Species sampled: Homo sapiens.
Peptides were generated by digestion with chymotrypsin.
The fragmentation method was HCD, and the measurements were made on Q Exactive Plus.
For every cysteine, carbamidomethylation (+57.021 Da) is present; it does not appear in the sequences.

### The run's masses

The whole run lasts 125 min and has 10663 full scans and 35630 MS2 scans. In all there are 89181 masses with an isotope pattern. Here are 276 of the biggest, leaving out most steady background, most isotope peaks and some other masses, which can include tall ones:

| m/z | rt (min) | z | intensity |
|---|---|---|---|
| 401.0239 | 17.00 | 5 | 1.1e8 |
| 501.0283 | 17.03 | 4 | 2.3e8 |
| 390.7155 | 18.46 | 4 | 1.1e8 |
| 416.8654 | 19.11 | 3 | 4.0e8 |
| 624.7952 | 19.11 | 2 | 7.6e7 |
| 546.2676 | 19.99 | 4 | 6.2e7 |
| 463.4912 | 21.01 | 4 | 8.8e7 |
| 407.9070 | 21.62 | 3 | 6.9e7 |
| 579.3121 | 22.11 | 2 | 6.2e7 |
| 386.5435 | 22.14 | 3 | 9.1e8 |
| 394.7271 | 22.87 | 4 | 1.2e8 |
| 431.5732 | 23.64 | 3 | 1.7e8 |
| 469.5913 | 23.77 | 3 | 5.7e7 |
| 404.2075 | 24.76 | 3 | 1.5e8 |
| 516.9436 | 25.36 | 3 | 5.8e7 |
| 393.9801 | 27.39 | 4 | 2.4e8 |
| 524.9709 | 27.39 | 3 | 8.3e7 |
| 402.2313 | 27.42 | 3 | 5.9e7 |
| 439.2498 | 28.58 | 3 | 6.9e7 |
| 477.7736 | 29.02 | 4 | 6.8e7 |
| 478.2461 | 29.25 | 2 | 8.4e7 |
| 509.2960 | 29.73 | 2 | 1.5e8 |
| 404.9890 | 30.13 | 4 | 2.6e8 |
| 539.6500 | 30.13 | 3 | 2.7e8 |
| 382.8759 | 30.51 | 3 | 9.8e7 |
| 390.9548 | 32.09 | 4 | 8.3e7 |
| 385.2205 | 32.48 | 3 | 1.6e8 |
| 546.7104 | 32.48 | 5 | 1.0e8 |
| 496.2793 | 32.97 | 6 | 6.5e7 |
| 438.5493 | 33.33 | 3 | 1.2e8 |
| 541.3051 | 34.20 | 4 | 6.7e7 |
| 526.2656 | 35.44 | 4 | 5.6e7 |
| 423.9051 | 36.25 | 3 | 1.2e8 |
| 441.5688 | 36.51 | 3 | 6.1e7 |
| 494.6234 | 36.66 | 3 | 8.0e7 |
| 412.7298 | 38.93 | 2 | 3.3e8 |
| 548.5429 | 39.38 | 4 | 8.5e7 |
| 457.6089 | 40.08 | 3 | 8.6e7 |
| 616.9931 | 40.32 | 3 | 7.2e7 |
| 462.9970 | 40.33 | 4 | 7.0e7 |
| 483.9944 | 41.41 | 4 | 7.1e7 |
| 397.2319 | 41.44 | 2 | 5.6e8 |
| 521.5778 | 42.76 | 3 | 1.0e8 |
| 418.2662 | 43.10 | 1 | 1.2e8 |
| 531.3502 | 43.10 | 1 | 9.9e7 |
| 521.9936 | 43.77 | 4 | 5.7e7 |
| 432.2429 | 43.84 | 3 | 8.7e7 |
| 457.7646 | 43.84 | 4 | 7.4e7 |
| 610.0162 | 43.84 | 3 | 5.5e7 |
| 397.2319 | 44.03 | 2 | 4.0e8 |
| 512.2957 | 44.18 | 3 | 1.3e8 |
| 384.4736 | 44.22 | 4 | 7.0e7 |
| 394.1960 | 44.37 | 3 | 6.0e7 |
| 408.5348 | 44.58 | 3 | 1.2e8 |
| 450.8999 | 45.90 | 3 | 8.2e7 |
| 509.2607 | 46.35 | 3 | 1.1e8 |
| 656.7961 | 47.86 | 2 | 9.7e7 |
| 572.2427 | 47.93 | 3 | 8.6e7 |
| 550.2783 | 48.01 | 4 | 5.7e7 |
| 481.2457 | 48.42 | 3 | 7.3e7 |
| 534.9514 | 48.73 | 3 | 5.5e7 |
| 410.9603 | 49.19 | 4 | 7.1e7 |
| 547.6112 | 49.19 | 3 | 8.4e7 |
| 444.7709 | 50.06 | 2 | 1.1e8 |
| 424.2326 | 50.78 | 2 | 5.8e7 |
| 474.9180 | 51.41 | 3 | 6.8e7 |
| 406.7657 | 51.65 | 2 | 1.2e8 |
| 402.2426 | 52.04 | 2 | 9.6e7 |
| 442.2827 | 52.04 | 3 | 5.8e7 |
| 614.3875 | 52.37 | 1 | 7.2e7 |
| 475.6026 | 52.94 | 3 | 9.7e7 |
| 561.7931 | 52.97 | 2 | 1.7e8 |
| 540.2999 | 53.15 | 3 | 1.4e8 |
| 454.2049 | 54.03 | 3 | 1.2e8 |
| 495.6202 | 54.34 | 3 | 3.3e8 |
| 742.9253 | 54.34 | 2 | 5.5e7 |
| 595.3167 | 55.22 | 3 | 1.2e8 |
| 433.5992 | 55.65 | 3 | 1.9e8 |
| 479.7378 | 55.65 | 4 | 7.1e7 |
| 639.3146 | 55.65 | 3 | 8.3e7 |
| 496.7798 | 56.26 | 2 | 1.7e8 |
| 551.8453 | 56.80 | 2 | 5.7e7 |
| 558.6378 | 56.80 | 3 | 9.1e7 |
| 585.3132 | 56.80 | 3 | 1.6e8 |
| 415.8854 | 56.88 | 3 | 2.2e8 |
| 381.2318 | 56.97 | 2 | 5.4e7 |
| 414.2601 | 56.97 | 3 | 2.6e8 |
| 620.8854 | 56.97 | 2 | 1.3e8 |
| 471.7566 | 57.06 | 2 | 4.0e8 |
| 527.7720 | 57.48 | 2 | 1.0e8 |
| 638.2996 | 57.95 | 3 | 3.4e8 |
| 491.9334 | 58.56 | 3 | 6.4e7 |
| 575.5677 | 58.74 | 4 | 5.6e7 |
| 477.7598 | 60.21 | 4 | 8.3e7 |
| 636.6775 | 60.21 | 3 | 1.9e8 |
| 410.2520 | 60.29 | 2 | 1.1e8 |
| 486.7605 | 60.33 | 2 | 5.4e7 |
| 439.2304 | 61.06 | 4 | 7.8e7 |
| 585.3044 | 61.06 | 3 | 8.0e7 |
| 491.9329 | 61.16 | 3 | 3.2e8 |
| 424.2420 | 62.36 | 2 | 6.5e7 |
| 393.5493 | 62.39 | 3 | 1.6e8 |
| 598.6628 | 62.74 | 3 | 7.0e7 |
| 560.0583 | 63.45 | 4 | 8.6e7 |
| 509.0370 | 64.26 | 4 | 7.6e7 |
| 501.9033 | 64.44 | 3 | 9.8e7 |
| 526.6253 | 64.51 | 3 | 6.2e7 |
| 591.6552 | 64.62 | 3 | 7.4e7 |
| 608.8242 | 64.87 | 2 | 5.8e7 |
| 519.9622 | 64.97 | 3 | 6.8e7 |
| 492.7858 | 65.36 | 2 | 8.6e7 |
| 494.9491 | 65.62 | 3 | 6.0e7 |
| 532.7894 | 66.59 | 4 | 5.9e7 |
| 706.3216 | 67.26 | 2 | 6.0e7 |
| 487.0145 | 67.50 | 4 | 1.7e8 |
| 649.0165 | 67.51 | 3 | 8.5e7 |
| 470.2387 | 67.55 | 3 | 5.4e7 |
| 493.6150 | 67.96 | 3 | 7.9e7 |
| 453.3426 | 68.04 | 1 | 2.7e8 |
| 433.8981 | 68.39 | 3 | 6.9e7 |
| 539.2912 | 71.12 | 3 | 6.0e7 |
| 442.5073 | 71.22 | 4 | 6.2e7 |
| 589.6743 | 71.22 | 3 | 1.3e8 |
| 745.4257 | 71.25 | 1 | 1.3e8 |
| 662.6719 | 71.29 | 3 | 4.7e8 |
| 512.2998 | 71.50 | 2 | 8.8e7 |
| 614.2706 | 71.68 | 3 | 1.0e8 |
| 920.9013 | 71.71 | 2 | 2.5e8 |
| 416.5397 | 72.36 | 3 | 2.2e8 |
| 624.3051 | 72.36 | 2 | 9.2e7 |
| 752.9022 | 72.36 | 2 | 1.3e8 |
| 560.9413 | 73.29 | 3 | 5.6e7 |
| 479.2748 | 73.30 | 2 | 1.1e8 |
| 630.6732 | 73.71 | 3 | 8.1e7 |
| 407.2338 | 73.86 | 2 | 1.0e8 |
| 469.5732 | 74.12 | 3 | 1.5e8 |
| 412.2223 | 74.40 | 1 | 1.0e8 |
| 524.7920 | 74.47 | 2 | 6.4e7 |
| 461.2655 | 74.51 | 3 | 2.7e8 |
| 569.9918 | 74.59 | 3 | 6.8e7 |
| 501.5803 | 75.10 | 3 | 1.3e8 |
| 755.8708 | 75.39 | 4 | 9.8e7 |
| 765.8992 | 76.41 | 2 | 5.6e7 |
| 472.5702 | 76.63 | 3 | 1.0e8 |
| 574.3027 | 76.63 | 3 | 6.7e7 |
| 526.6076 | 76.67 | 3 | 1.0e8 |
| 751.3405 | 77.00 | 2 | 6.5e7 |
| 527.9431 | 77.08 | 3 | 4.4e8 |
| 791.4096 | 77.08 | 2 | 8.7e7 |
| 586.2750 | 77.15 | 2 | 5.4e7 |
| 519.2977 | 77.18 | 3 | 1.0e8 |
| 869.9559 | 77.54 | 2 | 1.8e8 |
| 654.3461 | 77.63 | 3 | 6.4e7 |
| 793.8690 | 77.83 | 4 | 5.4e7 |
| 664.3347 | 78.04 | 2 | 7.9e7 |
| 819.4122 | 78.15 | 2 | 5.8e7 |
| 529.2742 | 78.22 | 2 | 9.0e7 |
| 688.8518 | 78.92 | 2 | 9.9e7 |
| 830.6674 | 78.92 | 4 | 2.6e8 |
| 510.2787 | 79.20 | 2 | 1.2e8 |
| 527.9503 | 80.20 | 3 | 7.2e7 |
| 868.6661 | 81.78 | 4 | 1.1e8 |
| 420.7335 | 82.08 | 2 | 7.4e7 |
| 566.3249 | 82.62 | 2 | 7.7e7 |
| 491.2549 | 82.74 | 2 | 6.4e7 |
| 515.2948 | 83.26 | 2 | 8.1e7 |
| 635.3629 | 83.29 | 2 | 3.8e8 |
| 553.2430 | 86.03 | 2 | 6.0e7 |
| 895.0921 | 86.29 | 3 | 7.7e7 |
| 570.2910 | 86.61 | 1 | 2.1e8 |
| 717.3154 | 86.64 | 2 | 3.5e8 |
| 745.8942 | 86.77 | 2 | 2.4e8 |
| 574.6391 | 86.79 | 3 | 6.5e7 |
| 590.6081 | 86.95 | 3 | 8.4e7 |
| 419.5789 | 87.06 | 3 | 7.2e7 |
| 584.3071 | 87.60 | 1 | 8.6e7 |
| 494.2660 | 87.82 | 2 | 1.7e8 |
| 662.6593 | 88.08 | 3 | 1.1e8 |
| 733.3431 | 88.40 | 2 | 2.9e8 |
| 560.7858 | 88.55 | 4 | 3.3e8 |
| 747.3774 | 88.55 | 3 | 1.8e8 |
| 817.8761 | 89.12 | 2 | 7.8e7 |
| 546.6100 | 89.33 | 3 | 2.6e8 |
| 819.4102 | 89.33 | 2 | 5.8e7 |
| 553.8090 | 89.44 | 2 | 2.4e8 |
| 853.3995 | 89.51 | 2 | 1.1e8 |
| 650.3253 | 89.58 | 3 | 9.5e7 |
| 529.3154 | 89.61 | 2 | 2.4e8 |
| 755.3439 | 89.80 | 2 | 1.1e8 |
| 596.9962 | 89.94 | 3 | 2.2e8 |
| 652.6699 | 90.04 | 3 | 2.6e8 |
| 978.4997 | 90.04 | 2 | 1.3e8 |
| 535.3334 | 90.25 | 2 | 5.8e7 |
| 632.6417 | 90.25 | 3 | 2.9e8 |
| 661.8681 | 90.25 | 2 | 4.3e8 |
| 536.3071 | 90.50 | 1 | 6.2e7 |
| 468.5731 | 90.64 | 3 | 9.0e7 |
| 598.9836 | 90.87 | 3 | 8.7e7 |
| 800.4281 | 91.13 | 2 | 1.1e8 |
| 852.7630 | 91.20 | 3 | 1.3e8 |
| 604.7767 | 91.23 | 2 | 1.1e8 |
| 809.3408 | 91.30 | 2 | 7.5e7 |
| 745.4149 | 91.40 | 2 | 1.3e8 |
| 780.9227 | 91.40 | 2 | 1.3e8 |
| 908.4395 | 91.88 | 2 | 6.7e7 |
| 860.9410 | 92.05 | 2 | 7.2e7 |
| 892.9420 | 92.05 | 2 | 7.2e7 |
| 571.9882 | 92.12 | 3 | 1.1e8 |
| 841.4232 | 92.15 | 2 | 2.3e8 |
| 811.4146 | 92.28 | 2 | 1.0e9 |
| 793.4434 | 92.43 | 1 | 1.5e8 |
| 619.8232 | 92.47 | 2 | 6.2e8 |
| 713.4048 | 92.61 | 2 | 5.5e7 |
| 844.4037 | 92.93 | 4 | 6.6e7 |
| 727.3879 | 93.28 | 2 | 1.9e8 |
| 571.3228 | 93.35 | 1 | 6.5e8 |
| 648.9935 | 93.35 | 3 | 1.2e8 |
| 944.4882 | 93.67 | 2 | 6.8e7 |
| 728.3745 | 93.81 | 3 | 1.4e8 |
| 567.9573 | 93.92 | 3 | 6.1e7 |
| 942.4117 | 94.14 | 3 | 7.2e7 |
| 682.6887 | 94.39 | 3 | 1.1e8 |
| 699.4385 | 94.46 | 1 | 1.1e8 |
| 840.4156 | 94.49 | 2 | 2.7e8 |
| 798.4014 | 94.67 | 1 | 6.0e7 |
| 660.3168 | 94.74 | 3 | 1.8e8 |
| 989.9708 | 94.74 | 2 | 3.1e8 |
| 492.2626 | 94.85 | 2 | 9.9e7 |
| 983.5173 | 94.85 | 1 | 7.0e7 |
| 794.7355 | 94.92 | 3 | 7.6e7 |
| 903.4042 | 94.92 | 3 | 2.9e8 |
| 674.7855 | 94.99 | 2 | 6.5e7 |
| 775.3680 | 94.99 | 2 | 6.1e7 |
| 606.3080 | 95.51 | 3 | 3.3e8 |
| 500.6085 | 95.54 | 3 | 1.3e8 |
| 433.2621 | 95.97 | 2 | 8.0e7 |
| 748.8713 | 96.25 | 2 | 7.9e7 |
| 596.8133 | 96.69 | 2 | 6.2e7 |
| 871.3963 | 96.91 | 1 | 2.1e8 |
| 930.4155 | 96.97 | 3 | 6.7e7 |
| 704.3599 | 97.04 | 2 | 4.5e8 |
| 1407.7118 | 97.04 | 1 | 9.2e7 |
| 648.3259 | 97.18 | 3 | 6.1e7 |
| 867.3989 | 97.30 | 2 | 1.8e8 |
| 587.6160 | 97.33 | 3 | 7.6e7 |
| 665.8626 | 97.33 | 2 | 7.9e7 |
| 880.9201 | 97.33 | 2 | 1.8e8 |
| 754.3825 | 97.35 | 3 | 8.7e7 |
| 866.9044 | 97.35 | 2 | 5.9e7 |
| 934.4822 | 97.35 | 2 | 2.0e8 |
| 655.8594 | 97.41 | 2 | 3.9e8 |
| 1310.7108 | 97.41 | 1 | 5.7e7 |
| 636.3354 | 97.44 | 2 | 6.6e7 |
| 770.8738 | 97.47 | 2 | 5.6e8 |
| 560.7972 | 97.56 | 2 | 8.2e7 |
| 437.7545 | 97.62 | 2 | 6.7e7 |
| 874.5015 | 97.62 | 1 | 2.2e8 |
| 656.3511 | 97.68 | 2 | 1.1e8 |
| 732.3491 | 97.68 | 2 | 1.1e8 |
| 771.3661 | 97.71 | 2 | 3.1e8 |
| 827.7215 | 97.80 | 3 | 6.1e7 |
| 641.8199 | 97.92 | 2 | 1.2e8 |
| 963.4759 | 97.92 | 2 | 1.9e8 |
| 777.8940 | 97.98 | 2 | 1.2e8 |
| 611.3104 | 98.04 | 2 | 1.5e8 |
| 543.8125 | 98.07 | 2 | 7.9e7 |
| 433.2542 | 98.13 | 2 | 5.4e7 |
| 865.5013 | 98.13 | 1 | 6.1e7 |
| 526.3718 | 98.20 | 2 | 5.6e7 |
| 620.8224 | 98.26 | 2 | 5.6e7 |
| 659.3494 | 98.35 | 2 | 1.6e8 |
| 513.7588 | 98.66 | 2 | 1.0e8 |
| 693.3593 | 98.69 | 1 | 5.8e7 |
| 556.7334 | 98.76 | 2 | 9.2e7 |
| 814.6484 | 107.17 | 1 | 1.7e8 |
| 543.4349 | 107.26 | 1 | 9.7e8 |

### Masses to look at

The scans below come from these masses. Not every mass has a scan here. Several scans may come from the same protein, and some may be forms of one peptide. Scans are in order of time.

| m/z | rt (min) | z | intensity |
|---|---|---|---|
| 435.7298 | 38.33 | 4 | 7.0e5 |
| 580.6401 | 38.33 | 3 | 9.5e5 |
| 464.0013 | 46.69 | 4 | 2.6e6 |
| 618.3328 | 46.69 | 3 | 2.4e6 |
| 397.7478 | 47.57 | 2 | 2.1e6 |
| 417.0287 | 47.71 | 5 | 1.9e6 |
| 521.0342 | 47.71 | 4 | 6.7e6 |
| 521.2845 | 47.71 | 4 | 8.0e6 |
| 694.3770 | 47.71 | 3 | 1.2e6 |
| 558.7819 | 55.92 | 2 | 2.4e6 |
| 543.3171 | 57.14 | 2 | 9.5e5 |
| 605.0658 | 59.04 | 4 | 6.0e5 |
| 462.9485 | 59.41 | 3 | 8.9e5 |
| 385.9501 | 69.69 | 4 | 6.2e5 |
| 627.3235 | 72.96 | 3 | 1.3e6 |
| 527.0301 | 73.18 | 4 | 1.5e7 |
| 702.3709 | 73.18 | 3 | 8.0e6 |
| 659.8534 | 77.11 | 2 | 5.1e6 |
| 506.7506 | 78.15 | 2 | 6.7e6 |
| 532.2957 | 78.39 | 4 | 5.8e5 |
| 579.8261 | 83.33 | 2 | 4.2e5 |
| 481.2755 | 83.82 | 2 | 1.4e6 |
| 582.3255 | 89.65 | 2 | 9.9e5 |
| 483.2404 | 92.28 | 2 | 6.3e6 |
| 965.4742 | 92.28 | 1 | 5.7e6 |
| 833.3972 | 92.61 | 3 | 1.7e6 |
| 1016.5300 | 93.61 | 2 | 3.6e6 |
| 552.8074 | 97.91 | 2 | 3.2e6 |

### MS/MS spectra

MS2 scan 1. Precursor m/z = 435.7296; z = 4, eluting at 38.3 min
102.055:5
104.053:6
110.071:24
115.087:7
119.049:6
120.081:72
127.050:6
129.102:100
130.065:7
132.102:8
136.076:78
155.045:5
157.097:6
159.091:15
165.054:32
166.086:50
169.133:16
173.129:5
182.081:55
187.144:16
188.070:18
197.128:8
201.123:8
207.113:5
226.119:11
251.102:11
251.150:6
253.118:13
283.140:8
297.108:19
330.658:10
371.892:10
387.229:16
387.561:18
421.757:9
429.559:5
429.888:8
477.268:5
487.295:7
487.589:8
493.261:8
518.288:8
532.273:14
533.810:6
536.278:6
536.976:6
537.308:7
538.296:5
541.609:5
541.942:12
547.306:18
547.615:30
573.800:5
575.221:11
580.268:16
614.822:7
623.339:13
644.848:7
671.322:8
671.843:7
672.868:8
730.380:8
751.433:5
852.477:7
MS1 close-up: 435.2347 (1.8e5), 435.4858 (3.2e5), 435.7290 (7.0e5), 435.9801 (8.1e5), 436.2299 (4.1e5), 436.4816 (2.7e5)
Rank 1: VGNKCDLTTKKVVDY, 0.99
Protein: Ras-related protein Rab-1A (RAB1A, P62820)
Fragment annotation:
mz,ion
182.081,y_1
297.108,y_2
623.339,y_5
751.433,y_6
251.150,y_6+++
852.477,y_7
477.268,y_8++
533.810,y_9++
547.615,y_14+++
157.097,b_2
672.868,b_12++
614.822,b_11-NH3++
129.102,a_2
136.076,Y immonium

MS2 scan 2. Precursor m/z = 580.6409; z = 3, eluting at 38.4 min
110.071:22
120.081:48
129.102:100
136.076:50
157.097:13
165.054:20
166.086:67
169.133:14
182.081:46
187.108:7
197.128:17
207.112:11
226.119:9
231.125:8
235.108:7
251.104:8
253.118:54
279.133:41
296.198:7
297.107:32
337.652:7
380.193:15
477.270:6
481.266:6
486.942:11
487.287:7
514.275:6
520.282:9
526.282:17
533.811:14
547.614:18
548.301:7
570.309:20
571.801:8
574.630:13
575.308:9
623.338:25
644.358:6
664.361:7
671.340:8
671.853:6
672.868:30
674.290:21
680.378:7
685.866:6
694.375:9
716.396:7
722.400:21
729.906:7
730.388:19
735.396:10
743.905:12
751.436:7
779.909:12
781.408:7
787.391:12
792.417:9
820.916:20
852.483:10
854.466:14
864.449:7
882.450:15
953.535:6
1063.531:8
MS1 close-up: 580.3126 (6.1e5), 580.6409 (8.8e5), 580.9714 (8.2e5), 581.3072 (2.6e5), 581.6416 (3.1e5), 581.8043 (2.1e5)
The same neutral mass as scan 1, in a different charge state and at about the same time. Recurring here: that scan's y_1, y_2, y_5, y_6, y_7, y_8++, y_9++ and y_14+++.
Rank 1: VGNKCDLTTKKVVDY, 0.90
Protein: Ras-related protein Rab-1A (RAB1A, P62820)
Fragment annotation:
mz,ion
182.081,y_1
297.107,y_2
623.338,y_5
751.436,y_6
852.483,y_7
953.535,y_8
477.270,y_8++
533.811,y_9++
671.340,y_11++
735.396,y_12++
792.417,y_13++
820.916,y_14++
547.614,y_14+++
157.097,b_2
674.290,b_6
337.652,b_6++
787.391,b_7
672.868,b_12++
722.400,b_13++
779.909,b_14++
664.361,b_12-NH3++
129.102,a_2
574.630,precursor-H2O+++
136.076,Y immonium

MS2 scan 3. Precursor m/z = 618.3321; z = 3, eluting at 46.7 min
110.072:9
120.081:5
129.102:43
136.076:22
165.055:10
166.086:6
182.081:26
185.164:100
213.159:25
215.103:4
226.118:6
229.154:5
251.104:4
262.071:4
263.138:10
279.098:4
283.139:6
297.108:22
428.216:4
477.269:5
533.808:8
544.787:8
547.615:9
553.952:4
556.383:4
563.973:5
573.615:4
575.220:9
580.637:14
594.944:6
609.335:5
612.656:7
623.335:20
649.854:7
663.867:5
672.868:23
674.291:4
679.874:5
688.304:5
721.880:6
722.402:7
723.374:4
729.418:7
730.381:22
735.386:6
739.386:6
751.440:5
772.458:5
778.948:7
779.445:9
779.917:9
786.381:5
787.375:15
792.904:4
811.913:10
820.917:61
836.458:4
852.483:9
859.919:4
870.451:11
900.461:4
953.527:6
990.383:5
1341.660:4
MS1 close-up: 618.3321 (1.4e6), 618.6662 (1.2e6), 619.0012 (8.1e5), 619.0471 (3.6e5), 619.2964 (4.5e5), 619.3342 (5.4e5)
Against scan 2, this peptide measures about 113.07 Da heavier. The peaks in common include that scan's y_6, y_7, y_8, y_8++, y_9++, y_12++, y_14++ and y_14+++. Shifted by that mass, divided by the ion's charge: scan 2's b_6 to 787.375 (b_7 here), b_7 to 900.461 (b_8 here), b_12++ to 729.418 (b_13++ here), b_13++ to 778.948 (b_14++ here), b_14++ to 836.458 (b_15++ here).
Rank 1: LVGNKCDLTTKKVVDY, 0.99
Protein: Ras-related protein Rab-1A (RAB1A, P62820)
Fragment annotation:
mz,ion
182.081,y_1
297.108,y_2
623.335,y_5
751.440,y_6
852.483,y_7
953.527,y_8
477.269,y_8++
533.808,y_9++
1341.660,y_11
735.386,y_12++
820.917,y_14++
547.615,y_14+++
870.451,y_15++
580.637,y_15+++
213.159,b_2
787.375,b_7
900.461,b_8
679.874,b_12++
729.418,b_13++
778.948,b_14++
836.458,b_15++
279.098,y_2-H2O
811.913,y_14-H2O++
185.164,a_2
612.656,precursor-NH3+++
215.103,internal-VD
136.076,Y immonium
779.445,b_14++ 13C

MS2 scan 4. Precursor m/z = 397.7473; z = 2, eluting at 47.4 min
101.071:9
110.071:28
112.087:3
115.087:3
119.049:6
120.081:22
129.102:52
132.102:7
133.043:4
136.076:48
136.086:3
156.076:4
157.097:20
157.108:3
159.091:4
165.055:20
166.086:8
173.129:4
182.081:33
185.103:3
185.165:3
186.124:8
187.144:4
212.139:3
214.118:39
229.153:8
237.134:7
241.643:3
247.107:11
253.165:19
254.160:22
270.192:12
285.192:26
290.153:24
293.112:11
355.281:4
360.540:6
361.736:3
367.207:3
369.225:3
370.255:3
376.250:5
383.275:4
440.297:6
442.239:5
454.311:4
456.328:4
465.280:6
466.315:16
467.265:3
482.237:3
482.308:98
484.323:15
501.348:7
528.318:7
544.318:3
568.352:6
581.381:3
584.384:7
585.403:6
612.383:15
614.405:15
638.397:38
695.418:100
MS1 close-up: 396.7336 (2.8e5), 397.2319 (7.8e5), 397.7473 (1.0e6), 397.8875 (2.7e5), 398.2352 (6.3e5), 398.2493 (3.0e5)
Rank 1: VGGVPRPL, 0.99
Protein: Cytoplasmic polyadenylation element-binding protein 3 (CPEB3, Q8NE35) (or a close relative)
Fragment annotation:
mz,ion
132.102,y_1
229.153,y_2
482.308,y_4
581.381,y_5
638.397,y_6
695.418,y_7
157.097,b_2
214.118,b_3
465.280,y_4-NH3
129.102,a_2
186.124,a_3
254.160,internal-PR
112.087,R-NH3 immonium

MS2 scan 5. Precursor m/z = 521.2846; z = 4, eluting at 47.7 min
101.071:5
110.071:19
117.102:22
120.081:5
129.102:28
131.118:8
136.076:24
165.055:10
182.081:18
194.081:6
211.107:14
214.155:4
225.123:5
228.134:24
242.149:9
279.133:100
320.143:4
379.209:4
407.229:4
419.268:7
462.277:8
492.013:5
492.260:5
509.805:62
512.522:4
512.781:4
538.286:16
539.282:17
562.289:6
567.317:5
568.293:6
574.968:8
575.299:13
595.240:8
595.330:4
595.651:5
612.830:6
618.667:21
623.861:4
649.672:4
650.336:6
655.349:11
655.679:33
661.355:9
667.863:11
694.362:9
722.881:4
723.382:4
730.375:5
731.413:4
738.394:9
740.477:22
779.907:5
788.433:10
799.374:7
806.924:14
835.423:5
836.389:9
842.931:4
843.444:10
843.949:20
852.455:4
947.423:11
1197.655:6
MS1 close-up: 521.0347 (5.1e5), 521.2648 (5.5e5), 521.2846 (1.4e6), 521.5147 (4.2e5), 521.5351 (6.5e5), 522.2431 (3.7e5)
Rank 1: VQLQHNDIDKRVEVKPY at M+1, 0.98
Protein: Cytoplasmic polyadenylation element-binding protein 3 (CPEB3, Q8NE35)
Fragment annotation:
mz,ion
182.081,y_1
279.133,y_2
407.229,y_3
509.805,y_8++
567.317,y_9++
623.861,y_10++
738.394,y_12++
806.924,y_13++
538.286,y_13+++
618.667,y_15+++
661.355,y_16+++
228.134,b_2
211.107,b_2-NH3
779.907,b_13-NH3++
214.155,internal-QL-CO
242.149,internal-QL
379.209,internal-LQH
101.071,Q immonium
110.071,H immonium
136.076,Y immonium

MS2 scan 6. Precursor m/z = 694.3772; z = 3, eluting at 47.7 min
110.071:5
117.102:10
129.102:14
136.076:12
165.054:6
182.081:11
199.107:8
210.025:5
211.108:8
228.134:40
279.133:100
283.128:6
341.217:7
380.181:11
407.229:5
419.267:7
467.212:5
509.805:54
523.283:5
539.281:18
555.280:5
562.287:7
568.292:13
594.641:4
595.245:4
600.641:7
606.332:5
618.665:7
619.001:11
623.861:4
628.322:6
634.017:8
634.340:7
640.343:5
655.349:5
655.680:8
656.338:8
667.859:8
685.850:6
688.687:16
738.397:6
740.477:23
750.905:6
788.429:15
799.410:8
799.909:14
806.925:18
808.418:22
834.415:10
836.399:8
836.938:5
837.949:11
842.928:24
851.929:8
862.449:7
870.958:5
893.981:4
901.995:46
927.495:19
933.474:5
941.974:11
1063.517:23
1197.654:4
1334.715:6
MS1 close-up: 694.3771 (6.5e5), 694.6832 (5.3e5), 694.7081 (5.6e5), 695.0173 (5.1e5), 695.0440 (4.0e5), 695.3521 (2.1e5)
Rank 1: VQLQHNDIDKRVEVKPY, 0.99
Protein: Cytoplasmic polyadenylation element-binding protein 3 (CPEB3, Q8NE35)
Fragment annotation:
mz,ion
182.081,y_1
279.133,y_2
407.229,y_3
509.805,y_8++
623.861,y_10++
738.397,y_12++
806.925,y_13++
870.958,y_14++
927.495,y_15++
618.665,y_15+++
228.134,b_2
341.217,b_3
606.332,b_5
1063.517,b_9
837.949,b_14++
901.995,b_15++
862.449,y_14-NH3++
211.108,b_2-NH3
110.071,H immonium
136.076,Y immonium
619.001,y_15+++ 13C

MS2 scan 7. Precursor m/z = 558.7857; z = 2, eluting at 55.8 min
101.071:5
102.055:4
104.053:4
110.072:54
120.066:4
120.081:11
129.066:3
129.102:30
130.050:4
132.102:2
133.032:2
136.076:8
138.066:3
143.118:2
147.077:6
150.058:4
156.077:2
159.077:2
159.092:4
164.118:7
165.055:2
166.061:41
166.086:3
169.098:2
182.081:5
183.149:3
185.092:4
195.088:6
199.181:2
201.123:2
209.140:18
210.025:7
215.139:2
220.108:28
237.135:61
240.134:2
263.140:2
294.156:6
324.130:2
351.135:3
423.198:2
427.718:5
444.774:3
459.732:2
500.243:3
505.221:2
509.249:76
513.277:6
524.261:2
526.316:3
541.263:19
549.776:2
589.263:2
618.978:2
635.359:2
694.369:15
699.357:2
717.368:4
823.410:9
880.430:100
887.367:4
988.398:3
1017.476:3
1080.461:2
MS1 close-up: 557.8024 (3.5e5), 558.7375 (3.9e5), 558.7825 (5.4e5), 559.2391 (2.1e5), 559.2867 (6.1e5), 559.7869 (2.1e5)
Rank 1: VHGEGLRWY, 0.90
Protein: Translocator protein (TSPO, P30536)
Fragment annotation:
mz,ion
182.081,y_1
524.261,y_3
694.369,y_5
823.410,y_6
880.430,y_7
509.249,y_8++
237.135,b_2
294.156,b_3
423.198,b_4
500.243,y_8-H2O++
459.732,b_8-NH3++
209.140,a_2
549.776,precursor-H2O++
195.088,internal-HG
324.130,internal-HGE
102.055,E immonium
110.072,H immonium
136.076,Y immonium
159.092,W immonium

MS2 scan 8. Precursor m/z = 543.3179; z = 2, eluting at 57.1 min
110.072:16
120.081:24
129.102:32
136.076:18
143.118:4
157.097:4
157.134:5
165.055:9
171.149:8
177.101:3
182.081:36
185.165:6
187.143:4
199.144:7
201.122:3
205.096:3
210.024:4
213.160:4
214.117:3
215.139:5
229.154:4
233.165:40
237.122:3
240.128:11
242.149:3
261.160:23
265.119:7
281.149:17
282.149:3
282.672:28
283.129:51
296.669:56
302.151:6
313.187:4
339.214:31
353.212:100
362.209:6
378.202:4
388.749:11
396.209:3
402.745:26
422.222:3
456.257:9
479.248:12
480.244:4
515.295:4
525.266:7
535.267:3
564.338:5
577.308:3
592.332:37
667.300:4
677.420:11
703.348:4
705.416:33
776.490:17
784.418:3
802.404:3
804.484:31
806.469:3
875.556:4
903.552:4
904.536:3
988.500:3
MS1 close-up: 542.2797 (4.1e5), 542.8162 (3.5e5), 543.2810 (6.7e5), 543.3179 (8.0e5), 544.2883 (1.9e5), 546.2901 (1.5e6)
Rank 1: RGAHGIIVVY at M+1, 0.99
Protein: Ras-related protein Rab-1A (RAB1A, P62820) (or a close relative)
Fragment annotation:
mz,ion
182.081,y_1
281.149,y_2
422.222,b_4
479.248,b_5
240.128,b_5++
592.332,b_6
296.669,b_6++
705.416,b_7
353.212,b_7++
804.484,b_8
402.745,b_8++
903.552,b_9
362.209,y_3-H2O
564.338,a_6
677.420,a_7
776.490,a_8
875.556,a_9
171.149,internal-VV-CO
185.165,internal-IV-CO
199.144,internal-VV
213.160,internal-IV
110.072,H immonium
136.076,Y immonium

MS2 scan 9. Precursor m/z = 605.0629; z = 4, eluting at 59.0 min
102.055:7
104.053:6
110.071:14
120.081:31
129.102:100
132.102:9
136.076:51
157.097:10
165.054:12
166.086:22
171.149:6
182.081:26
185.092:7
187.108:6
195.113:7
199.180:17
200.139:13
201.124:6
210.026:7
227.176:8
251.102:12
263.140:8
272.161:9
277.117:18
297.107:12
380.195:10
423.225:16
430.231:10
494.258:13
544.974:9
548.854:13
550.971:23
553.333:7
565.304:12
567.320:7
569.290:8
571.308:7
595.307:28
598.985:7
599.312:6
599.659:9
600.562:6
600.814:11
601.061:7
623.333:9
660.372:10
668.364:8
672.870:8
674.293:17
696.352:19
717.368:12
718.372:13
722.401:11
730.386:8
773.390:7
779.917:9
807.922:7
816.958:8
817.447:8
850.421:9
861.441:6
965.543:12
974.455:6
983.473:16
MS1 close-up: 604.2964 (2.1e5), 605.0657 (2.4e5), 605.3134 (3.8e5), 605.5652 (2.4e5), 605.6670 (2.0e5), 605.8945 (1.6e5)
Against scan 2, the neutral mass is about 677.32 Da heavier. Recurring here: scan 2's b_2, b_6, b_12++, b_13++ and b_14++. Shifted by that mass, divided by the ion's charge: that scan's y_14+++ to 773.390 (y_20+++ here).
Rank 1: VGNKCDLTTKKVVDYTTAKEF, 0.99
Protein: Ras-related protein Rab-1A (RAB1A, P62820)
Fragment annotation:
mz,ion
166.086,y_1
423.225,y_3
494.258,y_4
595.307,y_5
696.352,y_6
974.455,y_8
773.390,y_20+++
157.097,b_2
674.293,b_6
623.333,b_11++
672.870,b_12++
722.401,b_13++
779.917,b_14++
861.441,b_15++
277.117,y_2-H2O
129.102,a_2
600.562,precursor-H2O++++
600.814,precursor-NH3++++
200.139,internal-AK
430.231,internal-TAKE
102.055,E immonium
120.081,F immonium
136.076,Y immonium
601.061,precursor-NH3++++ 13C

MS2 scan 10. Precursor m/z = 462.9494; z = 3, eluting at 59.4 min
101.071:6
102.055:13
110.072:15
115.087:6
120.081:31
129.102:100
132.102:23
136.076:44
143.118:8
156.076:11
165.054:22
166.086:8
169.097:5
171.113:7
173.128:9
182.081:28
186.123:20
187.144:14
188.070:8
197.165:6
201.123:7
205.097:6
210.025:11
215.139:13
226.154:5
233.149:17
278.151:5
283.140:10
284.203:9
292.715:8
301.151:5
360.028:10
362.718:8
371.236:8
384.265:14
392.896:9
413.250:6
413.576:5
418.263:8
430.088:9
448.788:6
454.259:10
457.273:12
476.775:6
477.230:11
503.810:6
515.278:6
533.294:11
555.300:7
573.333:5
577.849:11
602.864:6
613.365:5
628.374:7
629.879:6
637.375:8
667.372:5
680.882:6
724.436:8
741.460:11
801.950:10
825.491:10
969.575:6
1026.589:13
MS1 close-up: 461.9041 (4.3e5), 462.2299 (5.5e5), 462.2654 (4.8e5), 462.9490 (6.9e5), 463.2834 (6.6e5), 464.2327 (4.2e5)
Rank 1: KIRTIELDGKTI, 0.99
Protein: Ras-related protein Rab-1A (RAB1A, P62820) (or a close relative)
Fragment annotation:
mz,ion
132.102,y_1
233.149,y_2
418.263,y_4
533.294,y_5
573.333,y_10++
629.879,y_11++
741.460,b_6
371.236,b_6++
969.575,b_8
1026.589,b_9
577.849,b_10++
628.374,b_11++
215.139,y_2-H2O
201.123,y_4-NH3++
515.278,y_5-H2O
724.436,b_6-NH3
362.718,b_6-NH3++
476.775,b_8-NH3++
457.273,precursor-NH3+++
301.151,internal-DGK
102.055,E immonium

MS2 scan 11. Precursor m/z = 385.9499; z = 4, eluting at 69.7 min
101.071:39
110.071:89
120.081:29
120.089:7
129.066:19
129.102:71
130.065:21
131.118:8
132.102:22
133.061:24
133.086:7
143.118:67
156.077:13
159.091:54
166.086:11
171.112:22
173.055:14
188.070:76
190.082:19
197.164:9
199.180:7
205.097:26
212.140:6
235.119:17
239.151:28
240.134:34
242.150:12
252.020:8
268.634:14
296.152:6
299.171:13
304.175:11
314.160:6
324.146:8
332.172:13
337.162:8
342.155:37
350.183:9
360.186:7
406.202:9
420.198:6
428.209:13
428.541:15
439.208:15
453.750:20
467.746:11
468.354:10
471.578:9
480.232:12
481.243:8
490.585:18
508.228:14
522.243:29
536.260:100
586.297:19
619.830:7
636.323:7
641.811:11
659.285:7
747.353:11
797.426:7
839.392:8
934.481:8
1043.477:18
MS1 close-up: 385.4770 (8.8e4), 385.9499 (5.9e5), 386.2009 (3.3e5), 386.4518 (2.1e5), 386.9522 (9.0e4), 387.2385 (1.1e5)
Rank 1: AGLQKPSWHPPHW, 0.99
Protein: Translocator protein (TSPO, P30536)
Fragment annotation:
mz,ion
205.097,y_1
342.155,y_2
439.208,y_3
536.260,y_4
268.634,y_4++
337.162,y_5++
1043.477,y_8
522.243,y_8++
586.297,y_9++
471.578,y_11+++
490.585,y_12+++
129.066,b_2
242.150,b_3
324.146,y_2-H2O
641.811,y_10-NH3++
101.071,a_2
143.118,internal-GL-CO
171.112,internal-GL
235.119,internal-HP
299.171,internal-GLQ
332.172,internal-HPP
508.228,internal-PSWH
110.071,H immonium
159.091,W immonium

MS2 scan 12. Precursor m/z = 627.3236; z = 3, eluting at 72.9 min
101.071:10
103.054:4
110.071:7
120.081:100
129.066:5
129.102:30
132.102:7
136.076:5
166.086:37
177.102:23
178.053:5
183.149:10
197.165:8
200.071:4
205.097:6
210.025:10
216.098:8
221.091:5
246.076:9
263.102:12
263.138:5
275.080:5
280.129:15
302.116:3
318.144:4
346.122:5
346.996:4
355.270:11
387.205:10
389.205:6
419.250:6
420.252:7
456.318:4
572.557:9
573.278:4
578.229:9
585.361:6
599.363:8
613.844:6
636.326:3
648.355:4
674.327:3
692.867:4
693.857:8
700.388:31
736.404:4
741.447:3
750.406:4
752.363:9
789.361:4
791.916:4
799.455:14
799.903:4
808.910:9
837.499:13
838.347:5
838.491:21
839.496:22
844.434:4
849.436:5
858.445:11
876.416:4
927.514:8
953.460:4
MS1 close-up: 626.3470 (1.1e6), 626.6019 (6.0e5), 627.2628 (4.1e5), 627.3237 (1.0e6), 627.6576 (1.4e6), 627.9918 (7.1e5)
Rank 1: KLITEDVQGKNCLTNF, 0.99
Protein: Small ribosomal subunit protein eS1 (RPS3A, P61247)
Fragment annotation:
mz,ion
166.086,y_1
280.129,y_2
953.460,y_8
355.270,b_3
456.318,b_4
585.361,b_5
700.388,b_6
799.455,b_7
927.514,b_8
613.844,b_11++
693.857,b_12++
263.102,y_2-NH3
791.916,b_14-H2O++
849.436,b_15-NH3++
216.098,internal-TN
275.080,internal-NC
346.122,internal-TED
101.071,Q immonium
120.081,F immonium

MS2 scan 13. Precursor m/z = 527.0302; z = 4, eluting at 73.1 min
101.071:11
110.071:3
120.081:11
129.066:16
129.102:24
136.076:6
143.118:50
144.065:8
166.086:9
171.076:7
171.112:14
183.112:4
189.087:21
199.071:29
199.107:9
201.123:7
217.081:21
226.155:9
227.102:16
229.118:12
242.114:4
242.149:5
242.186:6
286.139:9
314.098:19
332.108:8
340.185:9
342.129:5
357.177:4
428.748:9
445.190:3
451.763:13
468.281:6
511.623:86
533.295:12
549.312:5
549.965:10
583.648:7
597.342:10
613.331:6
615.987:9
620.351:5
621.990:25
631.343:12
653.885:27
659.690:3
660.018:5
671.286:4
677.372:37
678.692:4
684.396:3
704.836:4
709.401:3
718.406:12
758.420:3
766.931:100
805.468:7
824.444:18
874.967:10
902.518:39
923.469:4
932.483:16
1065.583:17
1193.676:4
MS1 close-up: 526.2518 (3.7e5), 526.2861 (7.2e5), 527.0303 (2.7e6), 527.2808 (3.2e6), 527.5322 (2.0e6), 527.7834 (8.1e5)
Rank 1: AGIDTDPELKYPKGAGRVAF, 0.99
Protein: Cytoplasmic polyadenylation element-binding protein 3 (CPEB3, Q8NE35) (or a close relative)
Fragment annotation:
mz,ion
166.086,y_1
549.312,y_5
620.351,y_6
677.372,y_7
805.468,y_8
902.518,y_9
451.763,y_9++
1065.583,y_10
533.295,y_10++
1193.676,y_11
597.342,y_11++
653.885,y_12++
718.406,y_13++
766.931,y_14++
511.623,y_14+++
824.444,y_15++
549.965,y_15+++
874.967,y_16++
583.648,y_16+++
932.483,y_17++
621.990,y_17+++
659.690,y_18+++
678.692,y_19+++
129.066,b_2
242.149,b_3
357.177,b_4
709.401,y_13-H2O++
758.420,y_14-NH3++
923.469,y_17-H2O++
101.071,a_2
143.118,internal-GI-CO
171.112,internal-GI
189.087,internal-DT-CO
199.071,internal-DT-H2O
199.107,internal-PE-CO
201.123,internal-ID-CO
217.081,internal-DT
226.155,internal-PK
227.102,internal-PE
229.118,internal-ID
242.186,internal-LK
286.139,internal-GID
314.098,internal-DTD-H2O
332.108,internal-DTD
340.185,internal-PEL
342.129,internal-DPE
445.190,internal-IDTD
468.281,internal-PELK
631.343,internal-PELKY
120.081,F immonium
136.076,Y immonium

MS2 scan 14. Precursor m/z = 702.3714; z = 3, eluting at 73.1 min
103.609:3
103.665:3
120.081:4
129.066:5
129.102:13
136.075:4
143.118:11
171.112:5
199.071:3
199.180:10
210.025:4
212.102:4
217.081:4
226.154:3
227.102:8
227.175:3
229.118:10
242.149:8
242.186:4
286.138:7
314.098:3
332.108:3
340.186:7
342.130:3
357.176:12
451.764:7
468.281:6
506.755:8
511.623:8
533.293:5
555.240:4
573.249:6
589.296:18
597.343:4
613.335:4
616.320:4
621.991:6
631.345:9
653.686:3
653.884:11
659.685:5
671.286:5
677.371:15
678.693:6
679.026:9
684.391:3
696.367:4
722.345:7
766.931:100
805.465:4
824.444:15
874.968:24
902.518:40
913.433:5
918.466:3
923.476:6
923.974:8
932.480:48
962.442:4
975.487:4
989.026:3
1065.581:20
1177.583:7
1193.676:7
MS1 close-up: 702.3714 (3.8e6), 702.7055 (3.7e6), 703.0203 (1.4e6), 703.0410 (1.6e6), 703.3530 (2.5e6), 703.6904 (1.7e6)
The same neutral mass as scan 13, in a different charge state and at about the same time. Recurring here: that scan's y_12++, y_14++, y_15++, y_16++, y_17++, y_17+++, y_18+++ and y_19+++.
Rank 1: AGIDTDPELKYPKGAGRVAF, 0.99
Protein: Cytoplasmic polyadenylation element-binding protein 3 (CPEB3, Q8NE35) (or a close relative)
Fragment annotation:
mz,ion
677.371,y_7
805.465,y_8
902.518,y_9
451.764,y_9++
1065.581,y_10
533.293,y_10++
1193.676,y_11
597.343,y_11++
653.884,y_12++
766.931,y_14++
824.444,y_15++
874.968,y_16++
932.480,y_17++
621.991,y_17+++
989.026,y_18++
659.685,y_18+++
678.693,y_19+++
129.066,b_2
242.149,b_3
357.176,b_4
573.249,b_6
923.476,y_17-H2O++
923.974,y_17-NH3++
555.240,b_6-H2O
696.367,precursor-H2O+++
143.118,internal-GI-CO
171.112,internal-GI
199.071,internal-DT-H2O
217.081,internal-DT
226.154,internal-PK
227.102,internal-PE
229.118,internal-ID
242.186,internal-LK
286.138,internal-GID
314.098,internal-DTD-H2O
332.108,internal-DTD
340.186,internal-PEL
342.130,internal-DPE
468.281,internal-PELK
631.345,internal-PELKY
120.081,F immonium
136.075,Y immonium
679.026,y_19+++ 13C

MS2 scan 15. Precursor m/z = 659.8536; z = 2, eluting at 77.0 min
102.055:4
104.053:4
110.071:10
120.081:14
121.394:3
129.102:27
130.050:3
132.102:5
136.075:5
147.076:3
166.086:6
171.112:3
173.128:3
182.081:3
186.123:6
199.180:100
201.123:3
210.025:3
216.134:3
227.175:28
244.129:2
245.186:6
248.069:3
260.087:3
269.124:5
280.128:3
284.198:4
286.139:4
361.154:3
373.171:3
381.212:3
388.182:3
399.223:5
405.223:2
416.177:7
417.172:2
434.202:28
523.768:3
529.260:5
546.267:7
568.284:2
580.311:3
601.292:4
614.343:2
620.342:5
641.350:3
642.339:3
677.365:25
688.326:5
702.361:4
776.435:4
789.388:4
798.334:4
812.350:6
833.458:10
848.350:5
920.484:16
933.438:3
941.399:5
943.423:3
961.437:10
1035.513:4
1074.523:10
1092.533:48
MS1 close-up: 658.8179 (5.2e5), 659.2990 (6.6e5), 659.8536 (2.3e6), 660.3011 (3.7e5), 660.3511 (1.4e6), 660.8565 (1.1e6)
Rank 1: LIGDSGVGKSCLL, 0.95
Protein: Ras-related protein Rab-1A (RAB1A, P62820) (or a close relative)
Fragment annotation:
mz,ion
132.102,y_1
245.186,y_2
620.342,y_5
677.365,y_6
776.435,y_7
833.458,y_8
920.484,y_9
1035.513,y_10
1092.533,y_11
227.175,b_2
284.198,b_3
399.223,b_4
642.339,b_7
1074.523,b_11
381.212,b_4-H2O
199.180,a_2
171.112,internal-IG
186.123,internal-GK
216.134,internal-KS
244.129,internal-SGV
248.069,internal-SC
260.087,internal-GDS
286.139,internal-IGD
361.154,internal-SCL
373.171,internal-IGDS

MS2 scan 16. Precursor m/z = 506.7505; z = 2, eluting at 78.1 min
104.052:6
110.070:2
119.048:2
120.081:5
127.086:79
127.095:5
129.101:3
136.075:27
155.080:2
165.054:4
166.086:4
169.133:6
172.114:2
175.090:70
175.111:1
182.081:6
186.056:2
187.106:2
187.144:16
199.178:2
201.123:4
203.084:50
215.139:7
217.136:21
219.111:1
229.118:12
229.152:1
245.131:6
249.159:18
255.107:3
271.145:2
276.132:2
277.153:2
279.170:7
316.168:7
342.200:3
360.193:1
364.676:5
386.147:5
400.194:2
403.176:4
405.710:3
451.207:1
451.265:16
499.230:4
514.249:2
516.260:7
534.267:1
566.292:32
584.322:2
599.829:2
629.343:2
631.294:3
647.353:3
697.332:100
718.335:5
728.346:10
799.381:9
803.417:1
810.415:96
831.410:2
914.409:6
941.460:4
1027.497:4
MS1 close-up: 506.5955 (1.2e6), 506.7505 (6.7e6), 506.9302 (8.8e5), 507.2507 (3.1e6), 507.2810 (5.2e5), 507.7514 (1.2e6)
Rank 1: AMIMDRLY, 0.99
Protein: Cytoplasmic polyadenylation element-binding protein 3 (CPEB3, Q8NE35) (or a close relative)
Fragment annotation:
mz,ion
182.081,y_1
451.265,y_3
566.292,y_4
697.332,y_5
810.415,y_6
405.710,y_6++
941.460,y_7
203.084,b_2
316.168,b_3
718.335,b_6
277.153,y_2-H2O
175.090,a_2
217.136,internal-MI-CO
245.131,internal-MI
403.176,internal-MDR
516.260,internal-IMDR
104.052,M immonium
136.075,Y immonium

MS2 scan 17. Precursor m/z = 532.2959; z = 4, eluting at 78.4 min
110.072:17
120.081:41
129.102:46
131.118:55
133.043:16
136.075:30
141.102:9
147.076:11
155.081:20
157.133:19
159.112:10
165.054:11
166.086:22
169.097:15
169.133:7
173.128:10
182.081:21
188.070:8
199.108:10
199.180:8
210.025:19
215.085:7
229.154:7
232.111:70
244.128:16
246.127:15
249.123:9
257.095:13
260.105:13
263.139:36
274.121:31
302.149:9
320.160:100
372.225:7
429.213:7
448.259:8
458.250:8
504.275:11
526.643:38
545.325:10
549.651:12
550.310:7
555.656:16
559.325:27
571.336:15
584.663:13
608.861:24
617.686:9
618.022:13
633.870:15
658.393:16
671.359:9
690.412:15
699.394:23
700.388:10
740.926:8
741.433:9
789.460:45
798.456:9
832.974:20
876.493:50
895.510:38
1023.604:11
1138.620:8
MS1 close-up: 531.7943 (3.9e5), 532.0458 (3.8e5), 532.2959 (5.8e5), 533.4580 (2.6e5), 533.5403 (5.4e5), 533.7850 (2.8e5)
Rank 1: LCVSSPTIKDKPVQIRPW at M+2, 0.99
Protein: Cytoplasmic polyadenylation element-binding protein 3 (CPEB3, Q8NE35) (or a close relative)
Fragment annotation:
mz,ion
302.149,y_2
458.250,y_3
571.336,y_4
699.394,y_5
798.456,y_6
895.510,y_7
448.259,y_7++
1023.604,y_8
1138.620,y_9
633.870,y_10++
690.412,y_11++
740.926,y_12++
789.460,y_13++
526.643,y_13+++
832.974,y_14++
555.656,y_14+++
876.493,y_15++
584.663,y_15+++
617.686,y_16+++
274.121,b_2
246.127,a_2
372.225,internal-KDK
133.043,C(cam) immonium
618.022,y_16+++ 13C
741.433,y_12++ 13C

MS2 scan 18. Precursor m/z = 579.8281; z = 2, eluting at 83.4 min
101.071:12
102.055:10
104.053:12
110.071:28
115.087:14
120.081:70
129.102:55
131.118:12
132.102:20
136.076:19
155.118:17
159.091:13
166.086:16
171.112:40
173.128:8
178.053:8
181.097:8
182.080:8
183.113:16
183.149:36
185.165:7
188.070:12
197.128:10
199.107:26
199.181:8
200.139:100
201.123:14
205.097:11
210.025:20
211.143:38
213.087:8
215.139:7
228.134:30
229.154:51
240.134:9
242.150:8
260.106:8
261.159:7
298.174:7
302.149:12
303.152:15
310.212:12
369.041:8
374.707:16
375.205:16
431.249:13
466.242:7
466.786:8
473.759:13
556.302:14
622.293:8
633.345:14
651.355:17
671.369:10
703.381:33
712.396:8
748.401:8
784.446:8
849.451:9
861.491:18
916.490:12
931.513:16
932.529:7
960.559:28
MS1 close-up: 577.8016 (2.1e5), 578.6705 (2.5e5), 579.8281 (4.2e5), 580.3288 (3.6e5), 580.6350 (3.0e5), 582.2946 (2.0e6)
Rank 1: NIFLEKNAPL, 0.75
Protein: Rho guanine nucleotide exchange factor 11 (ARHGEF11, O15085), if the peptide is right
Fragment annotation:
mz,ion
132.102,y_1
229.154,y_2
671.369,y_6
784.446,y_7
931.513,y_8
228.134,b_2
375.205,b_3
211.143,y_2-H2O
200.139,a_2
102.055,E immonium
120.081,F immonium

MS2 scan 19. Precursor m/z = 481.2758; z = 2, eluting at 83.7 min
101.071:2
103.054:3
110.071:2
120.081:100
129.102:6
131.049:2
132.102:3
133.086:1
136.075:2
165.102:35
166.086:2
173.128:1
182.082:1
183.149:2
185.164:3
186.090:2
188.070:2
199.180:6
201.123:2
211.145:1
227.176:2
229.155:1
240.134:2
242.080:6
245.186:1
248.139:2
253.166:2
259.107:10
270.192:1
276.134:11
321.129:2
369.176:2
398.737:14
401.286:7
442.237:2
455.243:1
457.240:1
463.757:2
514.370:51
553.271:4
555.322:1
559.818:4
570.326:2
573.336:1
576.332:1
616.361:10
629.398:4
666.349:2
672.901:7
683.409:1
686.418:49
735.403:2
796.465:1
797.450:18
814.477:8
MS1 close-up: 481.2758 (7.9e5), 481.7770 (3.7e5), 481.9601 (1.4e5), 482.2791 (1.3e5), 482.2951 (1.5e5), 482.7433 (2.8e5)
Rank 1: FQGDIRLL, 0.99
Protein: Long-chain-fatty-acid--CoA ligase 5 (ACSL5, Q9ULC5) (or a close relative)
Fragment annotation:
mz,ion
132.102,y_1
245.186,y_2
401.286,y_3
514.370,y_4
629.398,y_5
686.418,y_6
814.477,y_7
276.134,b_2
227.176,y_2-H2O
796.465,y_7-H2O
797.450,y_7-NH3
398.737,y_7-H2O++
259.107,b_2-NH3
248.139,a_2
270.192,internal-IR
442.237,internal-GDIR
101.071,Q immonium
120.081,F immonium

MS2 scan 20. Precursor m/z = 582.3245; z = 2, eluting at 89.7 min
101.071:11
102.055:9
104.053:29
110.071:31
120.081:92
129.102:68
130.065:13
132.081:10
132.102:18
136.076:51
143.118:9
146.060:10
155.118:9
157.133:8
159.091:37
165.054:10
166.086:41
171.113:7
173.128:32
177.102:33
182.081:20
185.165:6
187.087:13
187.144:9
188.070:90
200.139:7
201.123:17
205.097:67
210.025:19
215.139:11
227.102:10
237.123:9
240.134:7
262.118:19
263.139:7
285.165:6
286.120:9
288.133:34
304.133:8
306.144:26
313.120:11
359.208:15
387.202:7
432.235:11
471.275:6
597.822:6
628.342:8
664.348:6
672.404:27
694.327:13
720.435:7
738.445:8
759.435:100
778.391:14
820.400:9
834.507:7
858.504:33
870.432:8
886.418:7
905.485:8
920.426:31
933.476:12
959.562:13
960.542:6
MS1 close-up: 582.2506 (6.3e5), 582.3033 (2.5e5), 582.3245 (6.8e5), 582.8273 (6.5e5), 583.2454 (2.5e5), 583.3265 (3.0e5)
Rank 1: GFTVSGDRIVL, 0.99
Protein: Rho guanine nucleotide exchange factor 11 (ARHGEF11, O15085)
Fragment annotation:
mz,ion
132.102,y_1
672.404,y_6
759.435,y_7
858.504,y_8
205.097,b_2
306.144,b_3
820.400,b_8
933.476,b_9
471.275,y_9-H2O++
187.087,b_2-H2O
288.133,b_3-H2O
387.202,b_4-H2O
177.102,a_2
905.485,a_9
120.081,F immonium

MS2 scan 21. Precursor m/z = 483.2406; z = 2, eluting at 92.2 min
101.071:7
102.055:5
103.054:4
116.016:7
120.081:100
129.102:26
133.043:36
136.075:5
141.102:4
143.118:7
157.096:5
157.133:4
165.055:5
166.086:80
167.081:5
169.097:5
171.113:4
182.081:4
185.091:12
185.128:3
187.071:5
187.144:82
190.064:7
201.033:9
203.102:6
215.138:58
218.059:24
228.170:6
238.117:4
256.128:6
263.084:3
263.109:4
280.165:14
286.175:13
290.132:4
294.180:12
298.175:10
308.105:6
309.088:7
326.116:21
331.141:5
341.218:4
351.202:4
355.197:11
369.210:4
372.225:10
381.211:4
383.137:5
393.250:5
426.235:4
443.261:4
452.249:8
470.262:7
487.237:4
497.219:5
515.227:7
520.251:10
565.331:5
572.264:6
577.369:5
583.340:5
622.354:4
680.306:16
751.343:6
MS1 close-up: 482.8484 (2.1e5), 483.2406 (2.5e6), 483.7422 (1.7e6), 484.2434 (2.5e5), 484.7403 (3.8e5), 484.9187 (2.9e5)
Rank 1: TLAPSLGCF, 0.99
Protein: Translocator protein (TSPO, P30536)
Fragment annotation:
mz,ion
166.086,y_1
326.116,y_2
383.137,y_3
680.306,y_6
751.343,y_7
215.138,b_2
286.175,b_3
470.262,b_5
583.340,b_6
308.105,y_2-H2O
452.249,b_5-H2O
565.331,b_6-H2O
622.354,b_7-H2O
187.144,a_2
141.102,internal-AP-CO
143.118,internal-LG-CO
157.096,internal-PS-CO
157.133,internal-LA-CO
167.081,internal-PS-H2O
169.097,internal-AP
171.113,internal-LG
185.091,internal-PS
185.128,internal-LA
190.064,internal-GC-CO
218.059,internal-GC
238.117,internal-APS-H2O
256.128,internal-APS
280.165,internal-PSL-H2O
298.175,internal-PSL
331.141,internal-LGC
355.197,internal-PSLG
369.210,internal-LAPS
515.227,internal-PSLGC
120.081,F immonium
133.043,C(cam) immonium

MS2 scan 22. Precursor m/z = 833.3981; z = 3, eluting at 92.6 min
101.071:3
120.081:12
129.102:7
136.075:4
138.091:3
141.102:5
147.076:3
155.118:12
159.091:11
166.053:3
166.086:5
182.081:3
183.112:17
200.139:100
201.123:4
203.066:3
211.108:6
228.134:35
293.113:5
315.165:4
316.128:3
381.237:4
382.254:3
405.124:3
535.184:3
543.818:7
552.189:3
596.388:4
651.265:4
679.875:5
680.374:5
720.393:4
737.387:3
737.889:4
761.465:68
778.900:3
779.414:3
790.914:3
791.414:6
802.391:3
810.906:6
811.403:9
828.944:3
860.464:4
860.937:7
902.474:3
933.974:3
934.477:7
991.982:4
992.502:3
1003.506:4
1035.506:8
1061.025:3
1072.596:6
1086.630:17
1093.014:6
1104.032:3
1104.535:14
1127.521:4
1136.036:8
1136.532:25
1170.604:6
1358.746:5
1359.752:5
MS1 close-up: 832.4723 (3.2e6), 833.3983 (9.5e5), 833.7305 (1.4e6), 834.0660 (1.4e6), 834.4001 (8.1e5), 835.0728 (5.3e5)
Rank 1: NLSDSDFVM[Oxidation]DGSQPLDPRKTIF, 0.90
Protein: Cytoplasmic polyadenylation element-binding protein 3 (CPEB3, Q8NE35) (or a close relative)
Fragment annotation:
mz,ion
166.086,y_1
761.465,y_6
381.237,y_6++
1086.630,y_9
543.818,y_9++
1358.746,y_12
679.875,y_12++
737.387,y_13++
810.906,y_14++
933.974,y_16++
1136.036,y_20++
228.134,b_2
315.165,b_3
802.391,y_14-NH3++
1104.032,y_20-CH4SO++
1127.521,y_20-NH3++
211.108,b_2-NH3
200.139,a_2
183.112,internal-LS-H2O
201.123,internal-LS
203.066,internal-SD
382.254,internal-PRK
405.124,internal-SDSD
596.388,internal-PRKTI
101.071,Q immonium
120.081,F immonium
680.374,y_12++ 13C
737.889,y_13++ 13C
811.403,y_14++ 13C
1359.752,y_12 13C

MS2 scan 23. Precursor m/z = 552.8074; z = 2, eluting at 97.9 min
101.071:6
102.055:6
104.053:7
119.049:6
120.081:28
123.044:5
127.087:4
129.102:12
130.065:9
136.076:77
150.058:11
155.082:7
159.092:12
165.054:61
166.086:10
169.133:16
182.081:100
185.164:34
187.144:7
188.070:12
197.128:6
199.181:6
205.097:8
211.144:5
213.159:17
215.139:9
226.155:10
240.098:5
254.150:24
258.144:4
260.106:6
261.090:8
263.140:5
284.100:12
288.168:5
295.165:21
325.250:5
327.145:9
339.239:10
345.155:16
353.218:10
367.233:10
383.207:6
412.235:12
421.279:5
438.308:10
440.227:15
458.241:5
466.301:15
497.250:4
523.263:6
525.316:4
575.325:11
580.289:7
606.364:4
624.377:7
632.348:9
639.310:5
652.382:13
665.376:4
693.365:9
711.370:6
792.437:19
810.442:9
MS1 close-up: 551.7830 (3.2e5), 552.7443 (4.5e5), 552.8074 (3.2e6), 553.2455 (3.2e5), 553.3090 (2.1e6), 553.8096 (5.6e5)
Rank 1: VLGPVWGTLY, 0.99
Protein: Translocator protein (TSPO, P30536)
Fragment annotation:
mz,ion
182.081,y_1
295.165,y_2
639.310,y_5
213.159,b_2
367.233,b_4
466.301,b_5
652.382,b_6
810.442,b_8
792.437,b_8-H2O
185.164,a_2
339.239,a_4
438.308,a_5
127.087,internal-GP-CO
155.082,internal-GP
169.133,internal-PV-CO
187.144,internal-TL-CO
197.128,internal-PV
215.139,internal-TL
254.150,internal-GPV
327.145,internal-WGT-H2O
345.155,internal-WGT
383.207,internal-PVW
440.227,internal-GPVW
458.241,internal-WGTL
136.076,Y immonium
159.092,W immonium

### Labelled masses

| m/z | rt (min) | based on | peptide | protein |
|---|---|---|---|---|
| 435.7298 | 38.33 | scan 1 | VGNKCDLTTKKVVDY | RAB1A |
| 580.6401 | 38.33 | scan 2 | VGNKCDLTTKKVVDY | RAB1A |
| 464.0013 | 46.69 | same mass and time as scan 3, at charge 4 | LVGNKCDLTTKKVVDY | RAB1A |
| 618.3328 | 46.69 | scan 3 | LVGNKCDLTTKKVVDY | RAB1A |
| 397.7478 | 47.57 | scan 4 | VGGVPRPL | CPEB3 (or a close relative) |
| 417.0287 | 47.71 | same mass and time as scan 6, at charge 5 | VQLQHNDIDKRVEVKPY | CPEB3 |
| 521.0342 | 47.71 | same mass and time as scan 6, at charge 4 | VQLQHNDIDKRVEVKPY | CPEB3 |
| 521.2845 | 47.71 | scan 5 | VQLQHNDIDKRVEVKPY at M+1 | CPEB3 |
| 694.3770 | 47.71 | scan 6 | VQLQHNDIDKRVEVKPY | CPEB3 |
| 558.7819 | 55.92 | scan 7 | VHGEGLRWY | TSPO |
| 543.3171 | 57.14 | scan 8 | RGAHGIIVVY at M+1 | RAB1A (or a close relative) |
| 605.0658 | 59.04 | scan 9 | VGNKCDLTTKKVVDYTTAKEF | RAB1A |
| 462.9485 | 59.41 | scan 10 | KIRTIELDGKTI | RAB1A (or a close relative) |
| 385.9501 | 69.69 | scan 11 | AGLQKPSWHPPHW | TSPO |
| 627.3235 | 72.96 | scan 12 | KLITEDVQGKNCLTNF | RPS3A |
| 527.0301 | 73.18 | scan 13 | AGIDTDPELKYPKGAGRVAF | CPEB3 (or a close relative) |
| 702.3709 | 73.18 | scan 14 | AGIDTDPELKYPKGAGRVAF | CPEB3 (or a close relative) |
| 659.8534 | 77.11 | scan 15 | LIGDSGVGKSCLL | RAB1A (or a close relative) |
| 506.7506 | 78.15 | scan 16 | AMIMDRLY | CPEB3 (or a close relative) |
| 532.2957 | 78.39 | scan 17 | LCVSSPTIKDKPVQIRPW at M+2 | CPEB3 (or a close relative) |
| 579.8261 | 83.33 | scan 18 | NIFLEKNAPL (uncertain) | ARHGEF11, if the peptide is right |
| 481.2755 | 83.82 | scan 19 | FQGDIRLL | ACSL5 (or a close relative) |
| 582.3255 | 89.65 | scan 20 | GFTVSGDRIVL | ARHGEF11 |
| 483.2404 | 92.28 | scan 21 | TLAPSLGCF | TSPO |
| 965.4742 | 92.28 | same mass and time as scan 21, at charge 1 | TLAPSLGCF | TSPO |
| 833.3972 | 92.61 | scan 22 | NLSDSDFVM[Oxidation]DGSQPLDPRKTIF | CPEB3 (or a close relative) |
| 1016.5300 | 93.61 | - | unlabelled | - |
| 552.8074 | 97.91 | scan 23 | VLGPVWGTLY | TSPO |

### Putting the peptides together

- Scans 1, 2, 3, 8, 9, 10 and 15: 6 peptides of Ras-related protein Rab-1A (RAB1A, P62820). These scans cover residues 16-28, 49-60, 82-91 and 121-142 of its 205 residues. 3 of the peptides could also come from a close relative.
- Scans 4, 5, 6, 13, 14, 16, 17 and 22: 6 peptides of Cytoplasmic polyadenylation element-binding protein 3 (CPEB3, Q8NE35). These scans cover residues 513-560, 566-573, 579-598 and 613-629 of its 698 residues. 5 of the peptides could also come from a close relative.
- Scans 7, 11, 21 and 23: 4 peptides of Translocator protein (TSPO, P30536). These scans cover residues 12-20 and 26-57 of its 169 residues.